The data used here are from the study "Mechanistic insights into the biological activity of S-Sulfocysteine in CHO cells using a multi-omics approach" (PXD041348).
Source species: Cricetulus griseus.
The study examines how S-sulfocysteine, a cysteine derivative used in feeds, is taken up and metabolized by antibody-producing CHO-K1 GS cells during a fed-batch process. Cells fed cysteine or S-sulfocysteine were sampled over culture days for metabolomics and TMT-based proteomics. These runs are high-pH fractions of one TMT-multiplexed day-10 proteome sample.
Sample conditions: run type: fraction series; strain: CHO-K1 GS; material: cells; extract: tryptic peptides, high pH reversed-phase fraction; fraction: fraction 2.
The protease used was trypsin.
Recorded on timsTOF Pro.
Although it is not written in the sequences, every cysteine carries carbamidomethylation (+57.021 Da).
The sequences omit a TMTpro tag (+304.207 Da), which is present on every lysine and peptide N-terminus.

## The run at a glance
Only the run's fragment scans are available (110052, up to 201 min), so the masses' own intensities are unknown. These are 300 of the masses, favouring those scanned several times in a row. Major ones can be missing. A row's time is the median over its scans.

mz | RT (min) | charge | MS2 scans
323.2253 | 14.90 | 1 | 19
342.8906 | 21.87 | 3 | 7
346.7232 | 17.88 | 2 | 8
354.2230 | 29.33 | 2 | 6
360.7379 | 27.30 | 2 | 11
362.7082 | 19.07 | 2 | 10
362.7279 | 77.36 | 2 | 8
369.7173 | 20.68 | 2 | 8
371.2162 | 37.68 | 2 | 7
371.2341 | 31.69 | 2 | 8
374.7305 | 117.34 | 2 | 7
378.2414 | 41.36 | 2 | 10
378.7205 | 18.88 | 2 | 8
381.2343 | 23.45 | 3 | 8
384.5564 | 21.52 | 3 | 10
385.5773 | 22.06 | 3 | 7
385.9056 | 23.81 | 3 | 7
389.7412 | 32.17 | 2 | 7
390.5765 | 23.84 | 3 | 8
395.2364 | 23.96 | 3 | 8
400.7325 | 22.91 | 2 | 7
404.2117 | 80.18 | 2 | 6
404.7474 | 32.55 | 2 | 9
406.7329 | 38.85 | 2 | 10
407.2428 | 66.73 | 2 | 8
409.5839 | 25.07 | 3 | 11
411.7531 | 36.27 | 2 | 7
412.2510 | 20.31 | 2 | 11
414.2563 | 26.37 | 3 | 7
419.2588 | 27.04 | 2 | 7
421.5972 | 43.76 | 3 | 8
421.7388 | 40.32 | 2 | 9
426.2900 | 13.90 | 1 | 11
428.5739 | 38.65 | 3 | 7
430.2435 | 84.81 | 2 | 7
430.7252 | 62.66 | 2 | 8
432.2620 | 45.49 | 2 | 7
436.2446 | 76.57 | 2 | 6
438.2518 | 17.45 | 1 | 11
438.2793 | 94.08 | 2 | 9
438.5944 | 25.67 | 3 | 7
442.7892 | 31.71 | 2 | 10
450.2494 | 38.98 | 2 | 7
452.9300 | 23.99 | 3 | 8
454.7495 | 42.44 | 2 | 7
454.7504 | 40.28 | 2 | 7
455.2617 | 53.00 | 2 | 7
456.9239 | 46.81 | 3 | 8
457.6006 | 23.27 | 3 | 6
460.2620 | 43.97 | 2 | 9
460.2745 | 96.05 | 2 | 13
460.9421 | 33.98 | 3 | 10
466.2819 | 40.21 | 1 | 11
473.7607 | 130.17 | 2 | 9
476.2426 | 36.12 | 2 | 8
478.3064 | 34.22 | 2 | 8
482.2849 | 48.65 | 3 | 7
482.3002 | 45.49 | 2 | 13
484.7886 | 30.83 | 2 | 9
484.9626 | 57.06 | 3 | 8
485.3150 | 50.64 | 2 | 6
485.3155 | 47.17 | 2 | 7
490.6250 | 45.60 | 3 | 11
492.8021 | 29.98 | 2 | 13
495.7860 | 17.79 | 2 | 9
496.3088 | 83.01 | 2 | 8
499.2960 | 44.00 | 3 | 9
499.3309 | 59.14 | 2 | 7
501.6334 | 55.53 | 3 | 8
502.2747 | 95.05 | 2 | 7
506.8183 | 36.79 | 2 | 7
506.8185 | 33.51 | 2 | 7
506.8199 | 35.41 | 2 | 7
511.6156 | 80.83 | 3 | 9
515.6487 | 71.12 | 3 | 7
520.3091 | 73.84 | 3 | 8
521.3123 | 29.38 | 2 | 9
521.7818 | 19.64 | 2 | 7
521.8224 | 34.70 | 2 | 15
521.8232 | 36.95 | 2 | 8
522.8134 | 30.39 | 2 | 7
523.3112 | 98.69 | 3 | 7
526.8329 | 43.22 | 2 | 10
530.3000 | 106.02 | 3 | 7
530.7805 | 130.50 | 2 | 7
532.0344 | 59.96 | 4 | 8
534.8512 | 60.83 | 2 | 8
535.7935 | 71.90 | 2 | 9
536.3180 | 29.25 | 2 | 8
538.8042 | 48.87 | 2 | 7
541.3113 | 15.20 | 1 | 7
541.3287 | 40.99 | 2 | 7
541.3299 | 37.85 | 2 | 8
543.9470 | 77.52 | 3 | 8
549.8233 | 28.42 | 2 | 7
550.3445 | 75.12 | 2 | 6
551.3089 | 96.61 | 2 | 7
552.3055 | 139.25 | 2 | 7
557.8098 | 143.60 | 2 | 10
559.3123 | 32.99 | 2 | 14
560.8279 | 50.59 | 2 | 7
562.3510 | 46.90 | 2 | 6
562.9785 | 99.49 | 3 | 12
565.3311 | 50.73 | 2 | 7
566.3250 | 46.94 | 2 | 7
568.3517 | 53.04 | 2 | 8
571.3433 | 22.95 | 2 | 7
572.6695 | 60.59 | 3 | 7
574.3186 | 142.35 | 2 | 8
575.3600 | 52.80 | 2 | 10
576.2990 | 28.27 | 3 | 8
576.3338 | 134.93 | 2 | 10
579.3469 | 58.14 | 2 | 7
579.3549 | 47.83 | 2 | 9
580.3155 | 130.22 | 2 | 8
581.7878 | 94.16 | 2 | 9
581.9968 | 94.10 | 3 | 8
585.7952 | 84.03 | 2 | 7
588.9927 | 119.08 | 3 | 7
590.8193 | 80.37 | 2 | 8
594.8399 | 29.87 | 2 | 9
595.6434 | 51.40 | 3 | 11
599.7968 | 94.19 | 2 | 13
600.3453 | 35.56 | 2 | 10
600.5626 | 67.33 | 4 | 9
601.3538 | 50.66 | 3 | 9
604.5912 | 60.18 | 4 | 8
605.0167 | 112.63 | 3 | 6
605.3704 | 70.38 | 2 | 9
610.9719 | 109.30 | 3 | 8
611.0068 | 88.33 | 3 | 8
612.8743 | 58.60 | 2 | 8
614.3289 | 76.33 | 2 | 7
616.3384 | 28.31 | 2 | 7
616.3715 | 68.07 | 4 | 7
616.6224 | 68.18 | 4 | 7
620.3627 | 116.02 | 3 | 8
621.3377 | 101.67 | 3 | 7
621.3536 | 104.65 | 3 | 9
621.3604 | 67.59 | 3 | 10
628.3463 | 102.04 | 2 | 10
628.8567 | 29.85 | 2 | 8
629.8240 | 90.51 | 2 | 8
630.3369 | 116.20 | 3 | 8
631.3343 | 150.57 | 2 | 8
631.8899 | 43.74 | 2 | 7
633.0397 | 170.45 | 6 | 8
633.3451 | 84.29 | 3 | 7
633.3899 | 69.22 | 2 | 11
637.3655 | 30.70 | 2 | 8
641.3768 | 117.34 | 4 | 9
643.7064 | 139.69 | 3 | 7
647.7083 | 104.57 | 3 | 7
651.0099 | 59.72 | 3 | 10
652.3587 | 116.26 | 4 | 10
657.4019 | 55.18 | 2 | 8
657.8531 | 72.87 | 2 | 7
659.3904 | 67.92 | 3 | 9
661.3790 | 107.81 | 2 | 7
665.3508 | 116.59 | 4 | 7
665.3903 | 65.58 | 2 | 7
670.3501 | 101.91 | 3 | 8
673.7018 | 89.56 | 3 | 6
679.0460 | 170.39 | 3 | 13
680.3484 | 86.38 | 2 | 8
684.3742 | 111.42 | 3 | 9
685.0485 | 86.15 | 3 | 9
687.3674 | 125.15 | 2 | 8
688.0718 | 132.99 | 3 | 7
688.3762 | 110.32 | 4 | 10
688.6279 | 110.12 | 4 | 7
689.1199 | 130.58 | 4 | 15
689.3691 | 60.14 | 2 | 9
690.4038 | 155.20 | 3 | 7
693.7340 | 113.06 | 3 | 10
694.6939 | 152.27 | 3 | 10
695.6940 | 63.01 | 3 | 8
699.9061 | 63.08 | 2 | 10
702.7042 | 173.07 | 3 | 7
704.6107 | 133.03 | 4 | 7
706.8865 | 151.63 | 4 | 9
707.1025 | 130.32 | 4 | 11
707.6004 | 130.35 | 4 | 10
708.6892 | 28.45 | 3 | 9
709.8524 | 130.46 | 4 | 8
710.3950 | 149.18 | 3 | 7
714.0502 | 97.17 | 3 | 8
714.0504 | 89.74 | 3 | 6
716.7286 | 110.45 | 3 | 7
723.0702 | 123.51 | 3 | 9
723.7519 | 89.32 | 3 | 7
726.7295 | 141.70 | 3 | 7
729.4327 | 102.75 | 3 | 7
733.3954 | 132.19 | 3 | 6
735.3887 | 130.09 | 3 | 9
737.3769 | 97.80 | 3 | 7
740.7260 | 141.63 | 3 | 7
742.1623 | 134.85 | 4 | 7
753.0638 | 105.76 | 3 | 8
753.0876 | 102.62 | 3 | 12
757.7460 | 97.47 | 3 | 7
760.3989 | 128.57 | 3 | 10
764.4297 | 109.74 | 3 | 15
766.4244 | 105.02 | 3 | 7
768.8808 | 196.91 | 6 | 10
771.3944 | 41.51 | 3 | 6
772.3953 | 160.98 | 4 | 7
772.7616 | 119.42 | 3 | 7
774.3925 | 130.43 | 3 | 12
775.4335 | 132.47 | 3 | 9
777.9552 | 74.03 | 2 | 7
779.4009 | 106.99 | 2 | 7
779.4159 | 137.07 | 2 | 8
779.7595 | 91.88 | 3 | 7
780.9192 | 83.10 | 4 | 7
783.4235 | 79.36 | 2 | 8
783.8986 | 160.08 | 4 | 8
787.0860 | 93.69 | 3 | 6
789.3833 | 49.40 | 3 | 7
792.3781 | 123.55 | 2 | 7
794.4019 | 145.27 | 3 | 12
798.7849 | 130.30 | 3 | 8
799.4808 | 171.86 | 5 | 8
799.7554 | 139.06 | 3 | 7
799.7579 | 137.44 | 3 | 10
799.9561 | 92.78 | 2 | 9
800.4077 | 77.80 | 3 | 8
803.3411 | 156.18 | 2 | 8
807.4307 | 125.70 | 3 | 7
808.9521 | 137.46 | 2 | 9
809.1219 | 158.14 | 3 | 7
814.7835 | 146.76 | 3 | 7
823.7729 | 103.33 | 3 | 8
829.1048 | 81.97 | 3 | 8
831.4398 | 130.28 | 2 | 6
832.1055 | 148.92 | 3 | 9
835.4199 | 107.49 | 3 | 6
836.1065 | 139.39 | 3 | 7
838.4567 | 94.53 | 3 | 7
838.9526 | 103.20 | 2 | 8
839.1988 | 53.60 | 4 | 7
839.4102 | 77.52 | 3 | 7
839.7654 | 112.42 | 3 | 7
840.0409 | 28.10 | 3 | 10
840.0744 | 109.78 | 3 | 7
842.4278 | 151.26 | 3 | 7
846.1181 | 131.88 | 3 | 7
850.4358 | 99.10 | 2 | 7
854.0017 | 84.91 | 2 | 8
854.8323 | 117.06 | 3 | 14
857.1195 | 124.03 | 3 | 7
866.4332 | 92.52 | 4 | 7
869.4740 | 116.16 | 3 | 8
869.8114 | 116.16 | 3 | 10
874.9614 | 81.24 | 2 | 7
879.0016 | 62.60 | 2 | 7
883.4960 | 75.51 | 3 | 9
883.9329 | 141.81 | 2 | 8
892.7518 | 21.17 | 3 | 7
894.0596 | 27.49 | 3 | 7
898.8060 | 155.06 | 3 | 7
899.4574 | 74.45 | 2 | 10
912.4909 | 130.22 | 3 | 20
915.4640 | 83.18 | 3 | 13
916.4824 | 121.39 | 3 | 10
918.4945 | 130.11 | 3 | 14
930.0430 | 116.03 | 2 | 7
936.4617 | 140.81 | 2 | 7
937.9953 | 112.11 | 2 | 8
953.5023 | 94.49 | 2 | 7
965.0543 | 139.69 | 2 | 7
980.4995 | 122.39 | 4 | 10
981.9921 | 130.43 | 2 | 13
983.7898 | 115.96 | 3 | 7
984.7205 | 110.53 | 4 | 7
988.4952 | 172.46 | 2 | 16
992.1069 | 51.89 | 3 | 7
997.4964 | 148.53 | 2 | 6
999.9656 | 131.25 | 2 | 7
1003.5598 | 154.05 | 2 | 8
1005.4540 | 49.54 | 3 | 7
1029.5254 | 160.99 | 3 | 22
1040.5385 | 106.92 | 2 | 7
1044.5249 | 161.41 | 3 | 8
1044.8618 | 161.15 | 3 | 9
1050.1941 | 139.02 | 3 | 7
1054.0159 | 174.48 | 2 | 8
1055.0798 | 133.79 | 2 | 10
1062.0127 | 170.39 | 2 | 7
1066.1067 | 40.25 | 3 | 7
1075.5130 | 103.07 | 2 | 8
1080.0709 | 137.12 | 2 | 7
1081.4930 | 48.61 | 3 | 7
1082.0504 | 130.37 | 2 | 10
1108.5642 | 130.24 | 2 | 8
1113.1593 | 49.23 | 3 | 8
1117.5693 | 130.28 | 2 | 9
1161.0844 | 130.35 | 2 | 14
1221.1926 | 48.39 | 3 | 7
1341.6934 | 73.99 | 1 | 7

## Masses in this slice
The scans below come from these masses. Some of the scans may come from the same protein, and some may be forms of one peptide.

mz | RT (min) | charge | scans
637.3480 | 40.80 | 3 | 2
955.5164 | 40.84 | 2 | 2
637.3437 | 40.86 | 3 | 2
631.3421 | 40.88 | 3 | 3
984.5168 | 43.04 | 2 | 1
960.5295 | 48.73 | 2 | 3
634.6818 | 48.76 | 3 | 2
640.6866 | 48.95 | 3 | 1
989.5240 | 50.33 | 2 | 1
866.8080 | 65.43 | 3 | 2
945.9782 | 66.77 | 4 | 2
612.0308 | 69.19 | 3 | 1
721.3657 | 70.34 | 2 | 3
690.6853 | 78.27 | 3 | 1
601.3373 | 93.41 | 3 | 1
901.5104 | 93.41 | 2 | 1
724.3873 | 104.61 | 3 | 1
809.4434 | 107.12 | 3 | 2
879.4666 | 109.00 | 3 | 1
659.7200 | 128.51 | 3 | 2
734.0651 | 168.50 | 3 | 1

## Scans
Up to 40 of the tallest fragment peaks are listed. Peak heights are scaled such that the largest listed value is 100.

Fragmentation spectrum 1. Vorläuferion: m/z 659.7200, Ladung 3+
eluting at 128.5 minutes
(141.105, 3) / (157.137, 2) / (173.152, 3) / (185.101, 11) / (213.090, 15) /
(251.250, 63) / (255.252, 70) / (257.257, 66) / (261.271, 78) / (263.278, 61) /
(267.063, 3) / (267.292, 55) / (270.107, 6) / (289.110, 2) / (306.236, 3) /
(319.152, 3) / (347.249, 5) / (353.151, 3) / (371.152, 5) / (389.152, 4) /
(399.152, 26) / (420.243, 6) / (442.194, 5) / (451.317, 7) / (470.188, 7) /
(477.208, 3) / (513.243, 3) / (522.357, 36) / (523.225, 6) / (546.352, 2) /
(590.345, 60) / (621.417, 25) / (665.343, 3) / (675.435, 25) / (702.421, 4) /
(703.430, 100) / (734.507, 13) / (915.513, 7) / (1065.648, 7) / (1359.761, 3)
Ranking:
#1 DLGIPDGEAALVAK: 0.99
Source protein: KN motif and ankyrin repeat domain-containing protein 2 (Kank2, A0A8C2MPA3)
Ions assigned: internal-PDG at 270.107 | internal-PDGE at 399.152 | b1 at 420.243 | y1 at 451.317 | internal-PDGEA at 470.188 | y2 at 522.357 | b3 at 590.345 | y3 at 621.417 | a4 at 675.435 | b4 at 703.430 | y4 at 734.507 | b6 at 915.513

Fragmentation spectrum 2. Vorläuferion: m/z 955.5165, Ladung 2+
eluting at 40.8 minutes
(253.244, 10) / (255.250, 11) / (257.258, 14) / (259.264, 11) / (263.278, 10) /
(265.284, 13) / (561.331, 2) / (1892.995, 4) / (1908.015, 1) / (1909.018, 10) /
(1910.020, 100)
Ranking:
#1 QQPGESGGQTGQK: 0.60
Source protein: Trans-Golgi network integral membrane protein 2 (Tgoln2, A0A9J7GGY1), if the peptide is right
Ions assigned: b2 at 561.331 | precursor at 1910.020

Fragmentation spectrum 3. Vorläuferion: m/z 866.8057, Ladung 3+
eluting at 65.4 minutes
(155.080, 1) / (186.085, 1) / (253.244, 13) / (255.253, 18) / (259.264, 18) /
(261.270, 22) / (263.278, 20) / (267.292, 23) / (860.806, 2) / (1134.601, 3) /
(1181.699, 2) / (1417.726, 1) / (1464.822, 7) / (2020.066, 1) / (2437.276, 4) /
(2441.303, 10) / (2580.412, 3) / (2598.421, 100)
Ranking:
#1 EVESKPGEPGGQTDQK: 0.60
Source protein: Trans-Golgi network integral membrane protein 2 (Tgoln2, A0A9J7GGY1), if the peptide is right
Ions assigned: precursor-18^3 at 860.806 | y8 at 1134.601 | b5 at 1181.699 | y11 at 1417.726 | b8 at 1464.822 | b14 at 2020.066 | precursor at 2598.421

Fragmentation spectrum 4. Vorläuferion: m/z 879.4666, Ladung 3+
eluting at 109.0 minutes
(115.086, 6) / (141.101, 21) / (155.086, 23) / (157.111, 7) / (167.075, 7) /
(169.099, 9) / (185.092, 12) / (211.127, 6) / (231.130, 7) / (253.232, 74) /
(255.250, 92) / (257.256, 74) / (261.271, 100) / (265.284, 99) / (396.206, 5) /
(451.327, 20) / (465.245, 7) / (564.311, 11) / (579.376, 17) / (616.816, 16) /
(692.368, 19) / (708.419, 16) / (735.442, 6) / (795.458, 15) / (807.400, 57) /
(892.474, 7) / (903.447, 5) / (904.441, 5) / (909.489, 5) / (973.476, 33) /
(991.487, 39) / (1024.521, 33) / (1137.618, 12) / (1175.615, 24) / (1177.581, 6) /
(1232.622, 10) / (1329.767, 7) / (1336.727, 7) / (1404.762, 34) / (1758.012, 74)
Ranking:
#1 CVQDPSLAGPAVLDNSEQK: 0.99
Source protein: NEDD4-binding protein 2-like 2 (N4bp2, A0A9J7F327)
Ions assigned: y1 at 451.327 | b1 at 465.245 | b2 at 564.311 | y2 at 579.376 | b3 at 692.368 | y3 at 708.419 | y4 at 795.458 | b4 at 807.400 | y5-17 at 892.474 | b5 at 904.441 | y5 at 909.489 | b6-18 at 973.476 | b6 at 991.487 | y6 at 1024.521 | y7 at 1137.618 | b8 at 1175.615 | b9 at 1232.622 | y10 at 1404.762

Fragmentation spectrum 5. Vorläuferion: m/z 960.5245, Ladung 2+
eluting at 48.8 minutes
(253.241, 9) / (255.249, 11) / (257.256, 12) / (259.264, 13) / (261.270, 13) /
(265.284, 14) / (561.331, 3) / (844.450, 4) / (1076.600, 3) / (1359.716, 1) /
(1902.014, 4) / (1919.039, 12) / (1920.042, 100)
Ranking:
#1 QQPGEPGGQTGQK: 0.60
Source protein: Trans-Golgi network integral membrane protein 2 (Tgoln2, A0A9J7GGY1), if the peptide is right
Ions assigned: b2 at 561.331 | b5 at 844.450 | y8 at 1076.600 | y11 at 1359.716 | precursor at 1920.042

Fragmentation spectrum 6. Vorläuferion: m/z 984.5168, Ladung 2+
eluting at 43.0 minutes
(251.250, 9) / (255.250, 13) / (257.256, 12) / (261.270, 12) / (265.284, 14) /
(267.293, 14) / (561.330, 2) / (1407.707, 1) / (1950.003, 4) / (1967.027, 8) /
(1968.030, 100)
Ranking:
#1 QQPGESGGQTDQK: 0.60
Source protein: Trans-Golgi network integral membrane protein 2 (Tgoln2, A0A9J7GGY1), if the peptide is right
Ions assigned: b2 at 561.330 | y11 at 1407.707 | precursor at 1968.030

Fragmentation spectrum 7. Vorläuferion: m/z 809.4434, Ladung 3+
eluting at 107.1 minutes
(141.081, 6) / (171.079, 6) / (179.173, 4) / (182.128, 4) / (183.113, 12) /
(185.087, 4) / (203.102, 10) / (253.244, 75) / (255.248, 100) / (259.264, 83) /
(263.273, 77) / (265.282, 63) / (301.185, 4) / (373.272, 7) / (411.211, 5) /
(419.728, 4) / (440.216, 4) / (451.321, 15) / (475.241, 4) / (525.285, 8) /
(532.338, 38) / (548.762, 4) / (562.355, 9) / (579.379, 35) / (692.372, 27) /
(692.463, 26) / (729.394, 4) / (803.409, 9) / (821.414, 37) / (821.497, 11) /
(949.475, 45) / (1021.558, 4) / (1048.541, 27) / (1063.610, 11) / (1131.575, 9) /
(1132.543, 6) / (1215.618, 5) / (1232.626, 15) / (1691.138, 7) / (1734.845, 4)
Ranking:
#1 GAVCEQVTTINQEIQK: 0.99
Source protein: Kinetochore protein NUF2 (Nuf2, G3HQJ6)
Ions assigned: y1 at 451.321 | b3 at 532.338 | y2-17 at 562.355 | y2 at 579.379 | b4 at 692.372 | y3 at 692.463 | b5-18 at 803.409 | b5 at 821.414 | y4 at 821.497 | b6 at 949.475 | b7 at 1048.541 | y6 at 1063.610 | b8-18 at 1131.575 | b9-18 at 1232.626 | b13 at 1734.845

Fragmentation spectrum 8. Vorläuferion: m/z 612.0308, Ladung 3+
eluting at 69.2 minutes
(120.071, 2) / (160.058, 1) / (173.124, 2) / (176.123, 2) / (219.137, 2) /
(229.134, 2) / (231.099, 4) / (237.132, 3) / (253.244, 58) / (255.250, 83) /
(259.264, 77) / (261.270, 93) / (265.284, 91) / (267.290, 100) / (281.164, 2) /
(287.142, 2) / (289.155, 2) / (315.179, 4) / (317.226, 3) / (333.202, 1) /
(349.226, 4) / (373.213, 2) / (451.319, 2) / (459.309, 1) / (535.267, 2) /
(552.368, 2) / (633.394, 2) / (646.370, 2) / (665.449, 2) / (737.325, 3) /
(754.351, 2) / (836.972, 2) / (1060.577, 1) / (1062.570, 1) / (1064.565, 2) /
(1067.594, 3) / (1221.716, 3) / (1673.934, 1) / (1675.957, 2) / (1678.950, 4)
Ranking:
#1 DDSDKLTK: 0.90
Source protein: Trans-Golgi network integral membrane protein 2 (Tgoln2, A0A9J7GGY1)
Ions assigned: y1 at 451.319 | b2 at 535.267 | y2 at 552.368 | y3 at 665.449 | b4 at 737.325

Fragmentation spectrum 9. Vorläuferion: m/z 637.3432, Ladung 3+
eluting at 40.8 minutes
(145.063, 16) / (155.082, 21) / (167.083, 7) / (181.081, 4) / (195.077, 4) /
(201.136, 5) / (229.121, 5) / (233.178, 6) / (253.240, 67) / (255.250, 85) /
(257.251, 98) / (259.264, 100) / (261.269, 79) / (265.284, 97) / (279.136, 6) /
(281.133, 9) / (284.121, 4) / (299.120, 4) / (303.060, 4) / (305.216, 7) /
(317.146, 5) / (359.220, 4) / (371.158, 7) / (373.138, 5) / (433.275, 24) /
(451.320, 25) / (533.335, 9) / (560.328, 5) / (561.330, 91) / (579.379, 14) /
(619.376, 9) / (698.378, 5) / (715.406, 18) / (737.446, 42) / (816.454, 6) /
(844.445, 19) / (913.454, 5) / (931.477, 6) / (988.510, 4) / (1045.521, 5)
Ranking:
#1 QQPGESGGQTGQK: 0.99
Source protein: Trans-Golgi network integral membrane protein 2 (Tgoln2, A0A9J7GGY1)
Ions assigned: intact tag at 305.216 | internal-PGES at 371.158 | b1 at 433.275 | y1 at 451.320 | a2 at 533.335 | b2 at 561.330 | y2 at 579.379 | y3-17 at 619.376 | b4-17 at 698.378 | b4 at 715.406 | y4 at 737.446 | a5 at 816.454 | b5 at 844.445 | b6 at 931.477 | b7 at 988.510 | b8 at 1045.521

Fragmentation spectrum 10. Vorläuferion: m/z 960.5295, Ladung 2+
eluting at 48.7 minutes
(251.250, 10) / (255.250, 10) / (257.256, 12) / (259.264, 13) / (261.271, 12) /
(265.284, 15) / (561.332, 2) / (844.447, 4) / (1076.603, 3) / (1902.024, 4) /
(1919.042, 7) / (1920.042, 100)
Ranking:
#1 QQPGEPGGQTGQK: 0.60
Source protein: Trans-Golgi network integral membrane protein 2 (Tgoln2, A0A9J7GGY1), if the peptide is right
Ions assigned: b2 at 561.332 | b5 at 844.447 | y8 at 1076.603 | precursor at 1920.042

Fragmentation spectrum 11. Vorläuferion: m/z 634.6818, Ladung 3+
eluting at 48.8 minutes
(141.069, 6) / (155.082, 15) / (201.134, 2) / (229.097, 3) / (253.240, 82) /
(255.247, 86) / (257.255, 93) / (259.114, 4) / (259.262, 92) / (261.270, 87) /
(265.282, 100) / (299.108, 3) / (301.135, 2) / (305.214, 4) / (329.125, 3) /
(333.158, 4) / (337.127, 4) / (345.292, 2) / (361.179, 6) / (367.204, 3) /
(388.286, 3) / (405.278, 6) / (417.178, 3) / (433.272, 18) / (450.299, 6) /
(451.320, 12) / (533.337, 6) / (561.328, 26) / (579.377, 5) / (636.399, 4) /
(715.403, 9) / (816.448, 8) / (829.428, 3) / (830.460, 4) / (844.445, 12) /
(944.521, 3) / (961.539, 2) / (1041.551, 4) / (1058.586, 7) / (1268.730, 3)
Ranking:
#1 QQPGEPGGQT[-18.0106]GQK: 0.85
Source protein: Trans-Golgi network integral membrane protein 2 (Tgoln2, A0A9J7GGY1)
Ions assigned: intact tag at 305.214 | a1 at 405.278 | b1 at 433.272 | y1 at 451.320 | a2 at 533.337 | b2 at 561.328 | y2 at 579.377 | y3 at 636.399 | b4 at 715.403 | a5 at 816.448 | y5-17 at 830.460 | b5 at 844.445 | y7 at 961.539 | y8 at 1058.586

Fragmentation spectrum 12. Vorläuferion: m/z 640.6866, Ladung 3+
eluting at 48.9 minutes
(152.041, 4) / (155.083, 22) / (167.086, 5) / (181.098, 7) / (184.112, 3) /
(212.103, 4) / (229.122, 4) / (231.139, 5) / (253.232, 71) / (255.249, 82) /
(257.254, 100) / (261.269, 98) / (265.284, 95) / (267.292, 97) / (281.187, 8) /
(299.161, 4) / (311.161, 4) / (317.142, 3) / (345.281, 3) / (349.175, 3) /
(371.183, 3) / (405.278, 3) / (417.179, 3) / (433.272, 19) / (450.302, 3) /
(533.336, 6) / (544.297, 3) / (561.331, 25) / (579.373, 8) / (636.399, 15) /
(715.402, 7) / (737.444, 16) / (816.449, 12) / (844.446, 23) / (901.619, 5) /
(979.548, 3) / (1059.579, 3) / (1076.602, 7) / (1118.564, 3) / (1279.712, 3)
Compared with scan 11, the neutral mass is about 18.01 Da heavier. Shared peaks include scan 11's b1, b2, b4, b5, y2 and y3. Moved by the same mass: that scan's y7 to 979.548, y8 to 1076.602.
Ranking:
#1 QQPGEPGGQTGQK: 0.99
Source protein: Trans-Golgi network integral membrane protein 2 (Tgoln2, A0A9J7GGY1)
Ions assigned: a1 at 405.278 | b1 at 433.272 | a2 at 533.336 | b2 at 561.331 | y2 at 579.373 | y3 at 636.399 | b4 at 715.402 | y4 at 737.444 | a5 at 816.449 | b5 at 844.446 | y7 at 979.548 | y8-17 at 1059.579 | y8 at 1076.602

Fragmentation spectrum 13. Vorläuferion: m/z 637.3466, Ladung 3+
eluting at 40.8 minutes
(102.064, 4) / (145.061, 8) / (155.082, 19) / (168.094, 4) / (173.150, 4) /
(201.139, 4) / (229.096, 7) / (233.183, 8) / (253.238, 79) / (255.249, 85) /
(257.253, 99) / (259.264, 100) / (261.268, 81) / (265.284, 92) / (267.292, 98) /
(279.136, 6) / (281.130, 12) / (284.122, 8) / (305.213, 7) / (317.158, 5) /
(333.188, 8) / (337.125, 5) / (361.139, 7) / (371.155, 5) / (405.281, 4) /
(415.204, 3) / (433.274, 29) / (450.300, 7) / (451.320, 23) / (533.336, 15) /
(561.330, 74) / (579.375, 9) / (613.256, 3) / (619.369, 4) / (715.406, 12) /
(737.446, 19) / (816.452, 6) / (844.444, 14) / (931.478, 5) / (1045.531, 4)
The same precursor as scan 9 and at about the same time. The peaks in common include that scan's b2, b4, b5, b6, b8, y1, y2 and y4.
Ranking:
#1 QQPGESGGQTGQK: 0.99
Source protein: Trans-Golgi network integral membrane protein 2 (Tgoln2, A0A9J7GGY1)
Ions assigned: internal-PGE at 284.122 | intact tag at 305.213 | internal-PGES at 371.155 | a1 at 405.281 | b1 at 433.274 | y1 at 451.320 | a2 at 533.336 | b2 at 561.330 | y2 at 579.375 | y3-17 at 619.369 | b4 at 715.406 | y4 at 737.446 | a5 at 816.452 | b5 at 844.444 | b6 at 931.478 | b8 at 1045.531

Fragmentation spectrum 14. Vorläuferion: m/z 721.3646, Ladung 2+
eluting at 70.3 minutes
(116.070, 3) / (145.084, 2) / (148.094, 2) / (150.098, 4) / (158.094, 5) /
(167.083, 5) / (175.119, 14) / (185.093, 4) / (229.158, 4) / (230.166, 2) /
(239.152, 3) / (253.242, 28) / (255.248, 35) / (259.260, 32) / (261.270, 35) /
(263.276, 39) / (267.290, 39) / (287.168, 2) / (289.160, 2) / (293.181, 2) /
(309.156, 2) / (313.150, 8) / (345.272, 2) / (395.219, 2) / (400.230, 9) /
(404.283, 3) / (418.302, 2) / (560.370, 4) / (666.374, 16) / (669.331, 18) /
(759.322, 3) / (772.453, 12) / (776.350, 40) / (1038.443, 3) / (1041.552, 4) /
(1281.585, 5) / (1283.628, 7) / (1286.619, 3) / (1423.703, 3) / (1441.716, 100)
Ranking:
#1 VFDPSSSENR: 0.90
Source protein: Trans-Golgi network integral membrane protein 2 (Tgoln2, A0A9J7GGY1)
Ions assigned: y1-17 at 158.094 | y1 at 175.119 | y2 at 289.160 | b1 at 404.283 | b3 at 666.374 | y7-17 at 759.322 | y7 at 776.350 | y9 at 1038.443 | precursor at 1441.716
Probable co-eluting peptide: LAAPDPGDPQR, charge 2, m/z 720.89; its peaks: y3 at 400.230 | b3 at 560.370 | y6 at 669.331 | b5 at 772.453 | b8 at 1041.552

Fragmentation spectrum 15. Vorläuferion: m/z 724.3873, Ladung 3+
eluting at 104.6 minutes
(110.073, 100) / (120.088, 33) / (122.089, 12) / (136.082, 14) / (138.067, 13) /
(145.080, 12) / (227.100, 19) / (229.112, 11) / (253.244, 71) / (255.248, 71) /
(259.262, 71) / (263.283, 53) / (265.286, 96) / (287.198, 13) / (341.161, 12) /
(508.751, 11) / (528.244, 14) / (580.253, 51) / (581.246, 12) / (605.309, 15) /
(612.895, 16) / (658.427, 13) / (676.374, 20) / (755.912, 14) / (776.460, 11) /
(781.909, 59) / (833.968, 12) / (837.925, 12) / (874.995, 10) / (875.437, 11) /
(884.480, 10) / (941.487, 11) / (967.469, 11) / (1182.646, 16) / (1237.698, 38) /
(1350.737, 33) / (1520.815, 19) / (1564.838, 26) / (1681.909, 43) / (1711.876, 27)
Ranking: no reliable match

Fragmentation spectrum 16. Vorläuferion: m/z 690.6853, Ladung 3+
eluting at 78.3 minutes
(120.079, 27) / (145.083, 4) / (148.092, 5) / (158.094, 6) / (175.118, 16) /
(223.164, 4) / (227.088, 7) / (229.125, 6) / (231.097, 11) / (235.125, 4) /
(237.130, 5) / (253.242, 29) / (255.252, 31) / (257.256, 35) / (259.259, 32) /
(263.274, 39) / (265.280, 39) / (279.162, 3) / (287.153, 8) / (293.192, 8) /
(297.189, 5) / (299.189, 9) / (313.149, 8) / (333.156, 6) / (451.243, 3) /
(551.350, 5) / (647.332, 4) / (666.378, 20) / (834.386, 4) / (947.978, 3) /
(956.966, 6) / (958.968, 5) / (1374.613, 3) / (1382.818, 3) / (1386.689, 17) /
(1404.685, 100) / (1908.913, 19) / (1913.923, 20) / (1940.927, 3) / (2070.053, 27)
Compared with scan 14, the neutral mass is about 628.32 Da heavier. Recurring here: that scan's b3 and y1. Moved by the same mass: scan 14's y7 to 1404.685 (y12 here).
Ranking:
#1 VFDPSSSENREETLR: 0.90
Source protein: Trans-Golgi network integral membrane protein 2 (Tgoln2, A0A9J7GGY1)
Ions assigned: immonium F at 120.079 | y1-17 at 158.094 | y1 at 175.118 | b2 at 551.350 | y5 at 647.332 | b3 at 666.378 | y12 at 1404.685

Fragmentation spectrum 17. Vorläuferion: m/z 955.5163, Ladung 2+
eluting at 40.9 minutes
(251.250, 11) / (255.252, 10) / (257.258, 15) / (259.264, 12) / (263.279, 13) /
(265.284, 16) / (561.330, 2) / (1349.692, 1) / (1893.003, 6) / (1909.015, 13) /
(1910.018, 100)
Ranking:
#1 QQPGESGGQTGQK: 0.60
Source protein: Trans-Golgi network integral membrane protein 2 (Tgoln2, A0A9J7GGY1), if the peptide is right
Ions assigned: b2 at 561.330 | y11 at 1349.692 | precursor at 1910.018

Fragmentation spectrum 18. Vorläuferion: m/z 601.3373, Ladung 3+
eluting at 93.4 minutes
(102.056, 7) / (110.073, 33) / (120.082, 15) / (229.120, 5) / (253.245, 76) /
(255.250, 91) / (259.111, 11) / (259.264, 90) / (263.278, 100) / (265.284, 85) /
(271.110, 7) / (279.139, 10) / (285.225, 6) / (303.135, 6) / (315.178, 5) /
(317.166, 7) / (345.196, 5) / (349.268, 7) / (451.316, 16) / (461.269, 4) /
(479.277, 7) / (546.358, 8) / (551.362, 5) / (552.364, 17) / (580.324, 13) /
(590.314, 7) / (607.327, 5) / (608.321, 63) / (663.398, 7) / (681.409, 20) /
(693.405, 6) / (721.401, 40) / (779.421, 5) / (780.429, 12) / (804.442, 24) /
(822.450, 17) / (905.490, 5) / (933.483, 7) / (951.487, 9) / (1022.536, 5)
Ranking:
#1 SSELTEAVETK: 0.99
Source protein: Trans-Golgi network integral membrane protein 2 (Tgoln2, A0A9J7GGY1)
Ions assigned: immonium E at 102.056 | y1 at 451.316 | b2-18 at 461.269 | b2 at 479.277 | y2 at 552.364 | a3 at 580.324 | b3-18 at 590.314 | b3 at 608.321 | y3-18 at 663.398 | y3 at 681.409 | a4 at 693.405 | b4 at 721.401 | b5-18 at 804.442 | b5 at 822.450 | b6-18 at 933.483 | b6 at 951.487 | b7 at 1022.536

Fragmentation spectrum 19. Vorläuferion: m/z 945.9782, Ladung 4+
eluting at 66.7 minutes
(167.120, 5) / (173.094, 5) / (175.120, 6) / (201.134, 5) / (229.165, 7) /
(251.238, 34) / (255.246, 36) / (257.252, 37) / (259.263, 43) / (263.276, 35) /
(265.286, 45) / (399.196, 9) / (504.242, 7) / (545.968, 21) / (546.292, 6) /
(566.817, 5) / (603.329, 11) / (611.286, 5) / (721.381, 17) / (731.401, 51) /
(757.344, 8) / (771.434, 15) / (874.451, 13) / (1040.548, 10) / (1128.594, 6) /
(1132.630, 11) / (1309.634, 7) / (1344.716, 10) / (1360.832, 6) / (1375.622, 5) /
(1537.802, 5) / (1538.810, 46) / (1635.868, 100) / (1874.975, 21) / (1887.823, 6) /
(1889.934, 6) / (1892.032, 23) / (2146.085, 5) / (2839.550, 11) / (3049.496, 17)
Ranking:
#1 SPNQPQTADTQSTGTAQQPPPPDPKPDESR: 0.90
Source protein: Trans-Golgi network integral membrane protein 2 (Tgoln2, A0A9J7GGY1)
Ions assigned: internal-TA at 173.094 | y1 at 175.120 | internal-PPPPD at 504.242 | y12^3 at 545.968 | y7^2 at 566.817 | y10^2 at 721.381 | b4 at 731.401 | b7-17 at 1040.548 | b8 at 1128.594 | y7 at 1132.630 | y9 at 1344.716 | y11 at 1538.810 | y12 at 1635.868 | y14-17 at 1874.975 | b16 at 1889.934

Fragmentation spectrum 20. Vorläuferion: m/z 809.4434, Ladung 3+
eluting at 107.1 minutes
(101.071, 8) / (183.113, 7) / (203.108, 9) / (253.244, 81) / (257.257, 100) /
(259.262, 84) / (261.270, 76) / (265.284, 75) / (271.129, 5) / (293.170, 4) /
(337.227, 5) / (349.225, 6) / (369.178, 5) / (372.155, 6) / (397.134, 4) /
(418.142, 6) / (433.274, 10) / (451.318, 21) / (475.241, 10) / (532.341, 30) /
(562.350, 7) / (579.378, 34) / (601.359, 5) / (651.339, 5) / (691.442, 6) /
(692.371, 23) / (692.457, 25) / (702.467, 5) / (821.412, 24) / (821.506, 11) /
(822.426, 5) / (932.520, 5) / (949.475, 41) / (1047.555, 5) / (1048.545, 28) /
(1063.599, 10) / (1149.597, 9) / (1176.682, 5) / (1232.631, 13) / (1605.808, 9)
Same precursor as scan 7 and at about the same time. The peaks in common include that scan's b5, b6, b7, y1, y2, y3, y4 and y6.
Ranking:
#1 GAVCEQVTTINQEIQK: 0.99
Source protein: Kinetochore protein NUF2 (Nuf2, G3HQJ6)
Ions assigned: immonium Q at 101.071 | internal-CEQ at 418.142 | b2 at 433.274 | y1 at 451.318 | b3 at 532.341 | y2-17 at 562.350 | y2 at 579.378 | b4 at 692.371 | y3 at 692.457 | b5 at 821.412 | y4 at 821.506 | y5-17 at 932.520 | b6 at 949.475 | b7 at 1048.545 | y6 at 1063.599 | b8 at 1149.597 | y7 at 1176.682 | b9-18 at 1232.631 | b12 at 1605.808

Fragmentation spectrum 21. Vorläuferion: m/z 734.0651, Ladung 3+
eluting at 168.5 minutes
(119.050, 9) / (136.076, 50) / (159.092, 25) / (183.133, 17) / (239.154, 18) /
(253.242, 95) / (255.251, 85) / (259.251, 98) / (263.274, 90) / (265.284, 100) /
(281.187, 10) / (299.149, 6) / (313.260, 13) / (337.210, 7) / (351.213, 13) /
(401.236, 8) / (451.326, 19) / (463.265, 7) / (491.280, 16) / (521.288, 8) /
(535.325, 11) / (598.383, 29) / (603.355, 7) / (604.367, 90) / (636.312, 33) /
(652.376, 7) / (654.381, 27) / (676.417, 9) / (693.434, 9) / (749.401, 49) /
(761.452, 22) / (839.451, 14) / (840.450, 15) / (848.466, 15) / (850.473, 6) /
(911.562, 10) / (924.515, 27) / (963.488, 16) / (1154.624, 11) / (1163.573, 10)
Ranking:
#1 DTDIVDEAIYYFK: 0.90
Source protein: Actin-related protein 2/3 complex subunit 3 (Arpc3, A0A8C2M3T1)
Ions assigned: immonium Y at 136.076 | y1 at 451.326 | b2 at 521.288 | y2 at 598.383 | b3 at 636.312 | b4 at 749.401 | y3 at 761.452 | y11^2 at 840.450 | b5 at 848.466 | y4 at 924.515 | b6 at 963.488 | b8 at 1163.573

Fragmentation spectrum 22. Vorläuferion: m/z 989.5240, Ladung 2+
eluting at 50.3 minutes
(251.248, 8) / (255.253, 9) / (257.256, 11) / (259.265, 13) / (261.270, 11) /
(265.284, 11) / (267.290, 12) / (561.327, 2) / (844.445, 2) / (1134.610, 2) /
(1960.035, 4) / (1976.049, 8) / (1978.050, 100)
Ranking:
#1 QQPGEPGGQTDQK: 0.60
Source protein: Trans-Golgi network integral membrane protein 2 (Tgoln2, A0A9J7GGY1), if the peptide is right
Ions assigned: b2 at 561.327 | b5 at 844.445 | y8 at 1134.610 | precursor at 1978.050

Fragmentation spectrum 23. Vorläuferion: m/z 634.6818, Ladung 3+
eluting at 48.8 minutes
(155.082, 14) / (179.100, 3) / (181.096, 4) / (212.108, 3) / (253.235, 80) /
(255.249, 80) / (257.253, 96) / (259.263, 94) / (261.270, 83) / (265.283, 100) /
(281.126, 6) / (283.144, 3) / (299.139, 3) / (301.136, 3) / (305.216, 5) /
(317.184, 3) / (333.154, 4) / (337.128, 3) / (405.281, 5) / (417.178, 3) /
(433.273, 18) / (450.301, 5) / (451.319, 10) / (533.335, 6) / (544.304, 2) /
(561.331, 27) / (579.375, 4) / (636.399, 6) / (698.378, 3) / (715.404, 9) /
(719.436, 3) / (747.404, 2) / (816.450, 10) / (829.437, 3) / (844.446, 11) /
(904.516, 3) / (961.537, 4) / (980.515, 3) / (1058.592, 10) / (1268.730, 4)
Same precursor as scan 11 and at about the same time. The peaks in common include that scan's b2, b4, b5, y1, y2, y3, y7 and y8.
Ranking:
#1 QQPGEPGGQT[-18.0106]GQK: 0.90
Source protein: Trans-Golgi network integral membrane protein 2 (Tgoln2, A0A9J7GGY1)
Ions assigned: intact tag at 305.216 | a1 at 405.281 | b1 at 433.273 | y1 at 451.319 | a2 at 533.335 | b2-17 at 544.304 | b2 at 561.331 | y2 at 579.375 | y3 at 636.399 | b4-17 at 698.378 | b4 at 715.404 | y4 at 719.436 | a5 at 816.450 | b5 at 844.446 | y6 at 904.516 | y7 at 961.537 | b7-18 at 980.515 | y8 at 1058.592

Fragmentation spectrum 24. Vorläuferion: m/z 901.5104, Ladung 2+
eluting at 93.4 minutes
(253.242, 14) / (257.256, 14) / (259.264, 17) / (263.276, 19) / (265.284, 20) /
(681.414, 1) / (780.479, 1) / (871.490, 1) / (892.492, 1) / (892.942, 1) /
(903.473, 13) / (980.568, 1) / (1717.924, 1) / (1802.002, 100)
Ranking:
#1 SSELTEAVETK: 0.90
Source protein: Trans-Golgi network integral membrane protein 2 (Tgoln2, A0A9J7GGY1)
Ions assigned: y3 at 681.414 | y4 at 780.479 | precursor-18^2 at 892.492 | y6 at 980.568 | precursor at 1802.002

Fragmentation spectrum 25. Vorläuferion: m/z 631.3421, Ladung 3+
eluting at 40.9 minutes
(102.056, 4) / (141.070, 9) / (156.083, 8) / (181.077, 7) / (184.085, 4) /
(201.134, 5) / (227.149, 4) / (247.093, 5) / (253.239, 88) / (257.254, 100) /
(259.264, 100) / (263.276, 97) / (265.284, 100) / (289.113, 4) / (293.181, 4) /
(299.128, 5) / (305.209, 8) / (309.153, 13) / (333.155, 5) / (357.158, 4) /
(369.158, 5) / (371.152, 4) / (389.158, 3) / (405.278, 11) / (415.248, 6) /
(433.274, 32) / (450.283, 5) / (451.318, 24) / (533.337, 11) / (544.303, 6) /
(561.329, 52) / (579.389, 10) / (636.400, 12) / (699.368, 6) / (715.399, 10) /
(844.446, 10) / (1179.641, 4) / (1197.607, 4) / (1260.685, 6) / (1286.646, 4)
Compared with scan 9, this peptide measures about 18.00 Da lighter. Recurring here: scan 9's b1, b2, b4, b5 and y1.
Ranking:
#1 QQPGESGGQT[-18.0106]GQK: 0.50
#2 QQPGES[-18.0106]GGQTGQK: 0.35
Source protein: Trans-Golgi network integral membrane protein 2 (Tgoln2, A0A9J7GGY1)
Ions assigned (best match): immonium E at 102.056 | internal-PGES at 371.152 | a1 at 405.278 | y5-18^2 at 415.248 | b1 at 433.274 | y1 at 451.318 | a2 at 533.337 | b2-17 at 544.303 | b2 at 561.329 | y3 at 636.400 | b4 at 715.399 | b5 at 844.446

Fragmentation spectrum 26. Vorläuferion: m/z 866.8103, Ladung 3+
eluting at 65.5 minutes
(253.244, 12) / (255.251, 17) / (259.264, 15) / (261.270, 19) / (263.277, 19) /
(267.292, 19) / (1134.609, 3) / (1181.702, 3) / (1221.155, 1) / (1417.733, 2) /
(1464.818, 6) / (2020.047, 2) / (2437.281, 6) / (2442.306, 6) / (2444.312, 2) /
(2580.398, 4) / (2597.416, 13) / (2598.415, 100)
Ranking:
#1 EVESKPGEPGGQTDQK: 0.60
Source protein: Trans-Golgi network integral membrane protein 2 (Tgoln2, A0A9J7GGY1), if the peptide is right
Ions assigned: y8 at 1134.609 | b5 at 1181.702 | y11 at 1417.733 | b8 at 1464.818 | b14 at 2020.047 | precursor at 2598.415

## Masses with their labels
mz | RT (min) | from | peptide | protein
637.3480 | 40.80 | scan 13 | QQPGESGGQTGQK | Tgoln2
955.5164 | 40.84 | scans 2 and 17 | QQPGESGGQTGQK (uncertain) | Tgoln2, if the peptide is right
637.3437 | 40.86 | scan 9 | QQPGESGGQTGQK | Tgoln2
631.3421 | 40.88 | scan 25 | QQPGESGGQT[-18.0106]GQK (site uncertain) | Tgoln2
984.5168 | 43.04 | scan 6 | QQPGESGGQTDQK (uncertain) | Tgoln2, if the peptide is right
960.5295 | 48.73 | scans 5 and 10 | QQPGEPGGQTGQK (uncertain) | Tgoln2, if the peptide is right
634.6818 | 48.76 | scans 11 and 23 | QQPGEPGGQT[-18.0106]GQK | Tgoln2
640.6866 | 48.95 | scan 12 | QQPGEPGGQTGQK | Tgoln2
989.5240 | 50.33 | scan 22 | QQPGEPGGQTDQK (uncertain) | Tgoln2, if the peptide is right
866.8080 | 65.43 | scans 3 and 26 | EVESKPGEPGGQTDQK (uncertain) | Tgoln2, if the peptide is right
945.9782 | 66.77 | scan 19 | SPNQPQTADTQSTGTAQQPPPPDPKPDESR | Tgoln2
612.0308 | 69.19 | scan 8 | DDSDKLTK | Tgoln2
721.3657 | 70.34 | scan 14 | VFDPSSSENR | Tgoln2
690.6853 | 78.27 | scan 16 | VFDPSSSENREETLR | Tgoln2
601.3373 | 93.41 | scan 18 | SSELTEAVETK | Tgoln2
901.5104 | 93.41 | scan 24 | SSELTEAVETK | Tgoln2
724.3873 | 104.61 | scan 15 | unknown | -
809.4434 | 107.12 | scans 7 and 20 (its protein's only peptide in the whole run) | GAVCEQVTTINQEIQK | Nuf2 (rests on one peptide)
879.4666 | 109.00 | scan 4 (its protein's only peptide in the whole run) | CVQDPSLAGPAVLDNSEQK | N4bp2 (rests on one peptide)
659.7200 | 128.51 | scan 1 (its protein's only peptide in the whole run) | DLGIPDGEAALVAK | Kank2 (rests on one peptide)
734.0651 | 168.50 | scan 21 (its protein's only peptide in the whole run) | DTDIVDEAIYYFK | Arpc3 (rests on one peptide)

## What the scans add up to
- Scans 8, 9, 11, 12, 13, 14, 16, 18, 19, 23, 24 and 25: 7 peptides of Trans-Golgi network integral membrane protein 2 (Tgoln2, A0A9J7GGY1). These scans cover residues 226-238, 265-277, 403-432, 438-445, 501-511 and 533-547 of its 624 residues. Scans 2, 3, 5, 6, 10, 17, 22 and 26 may belong here too.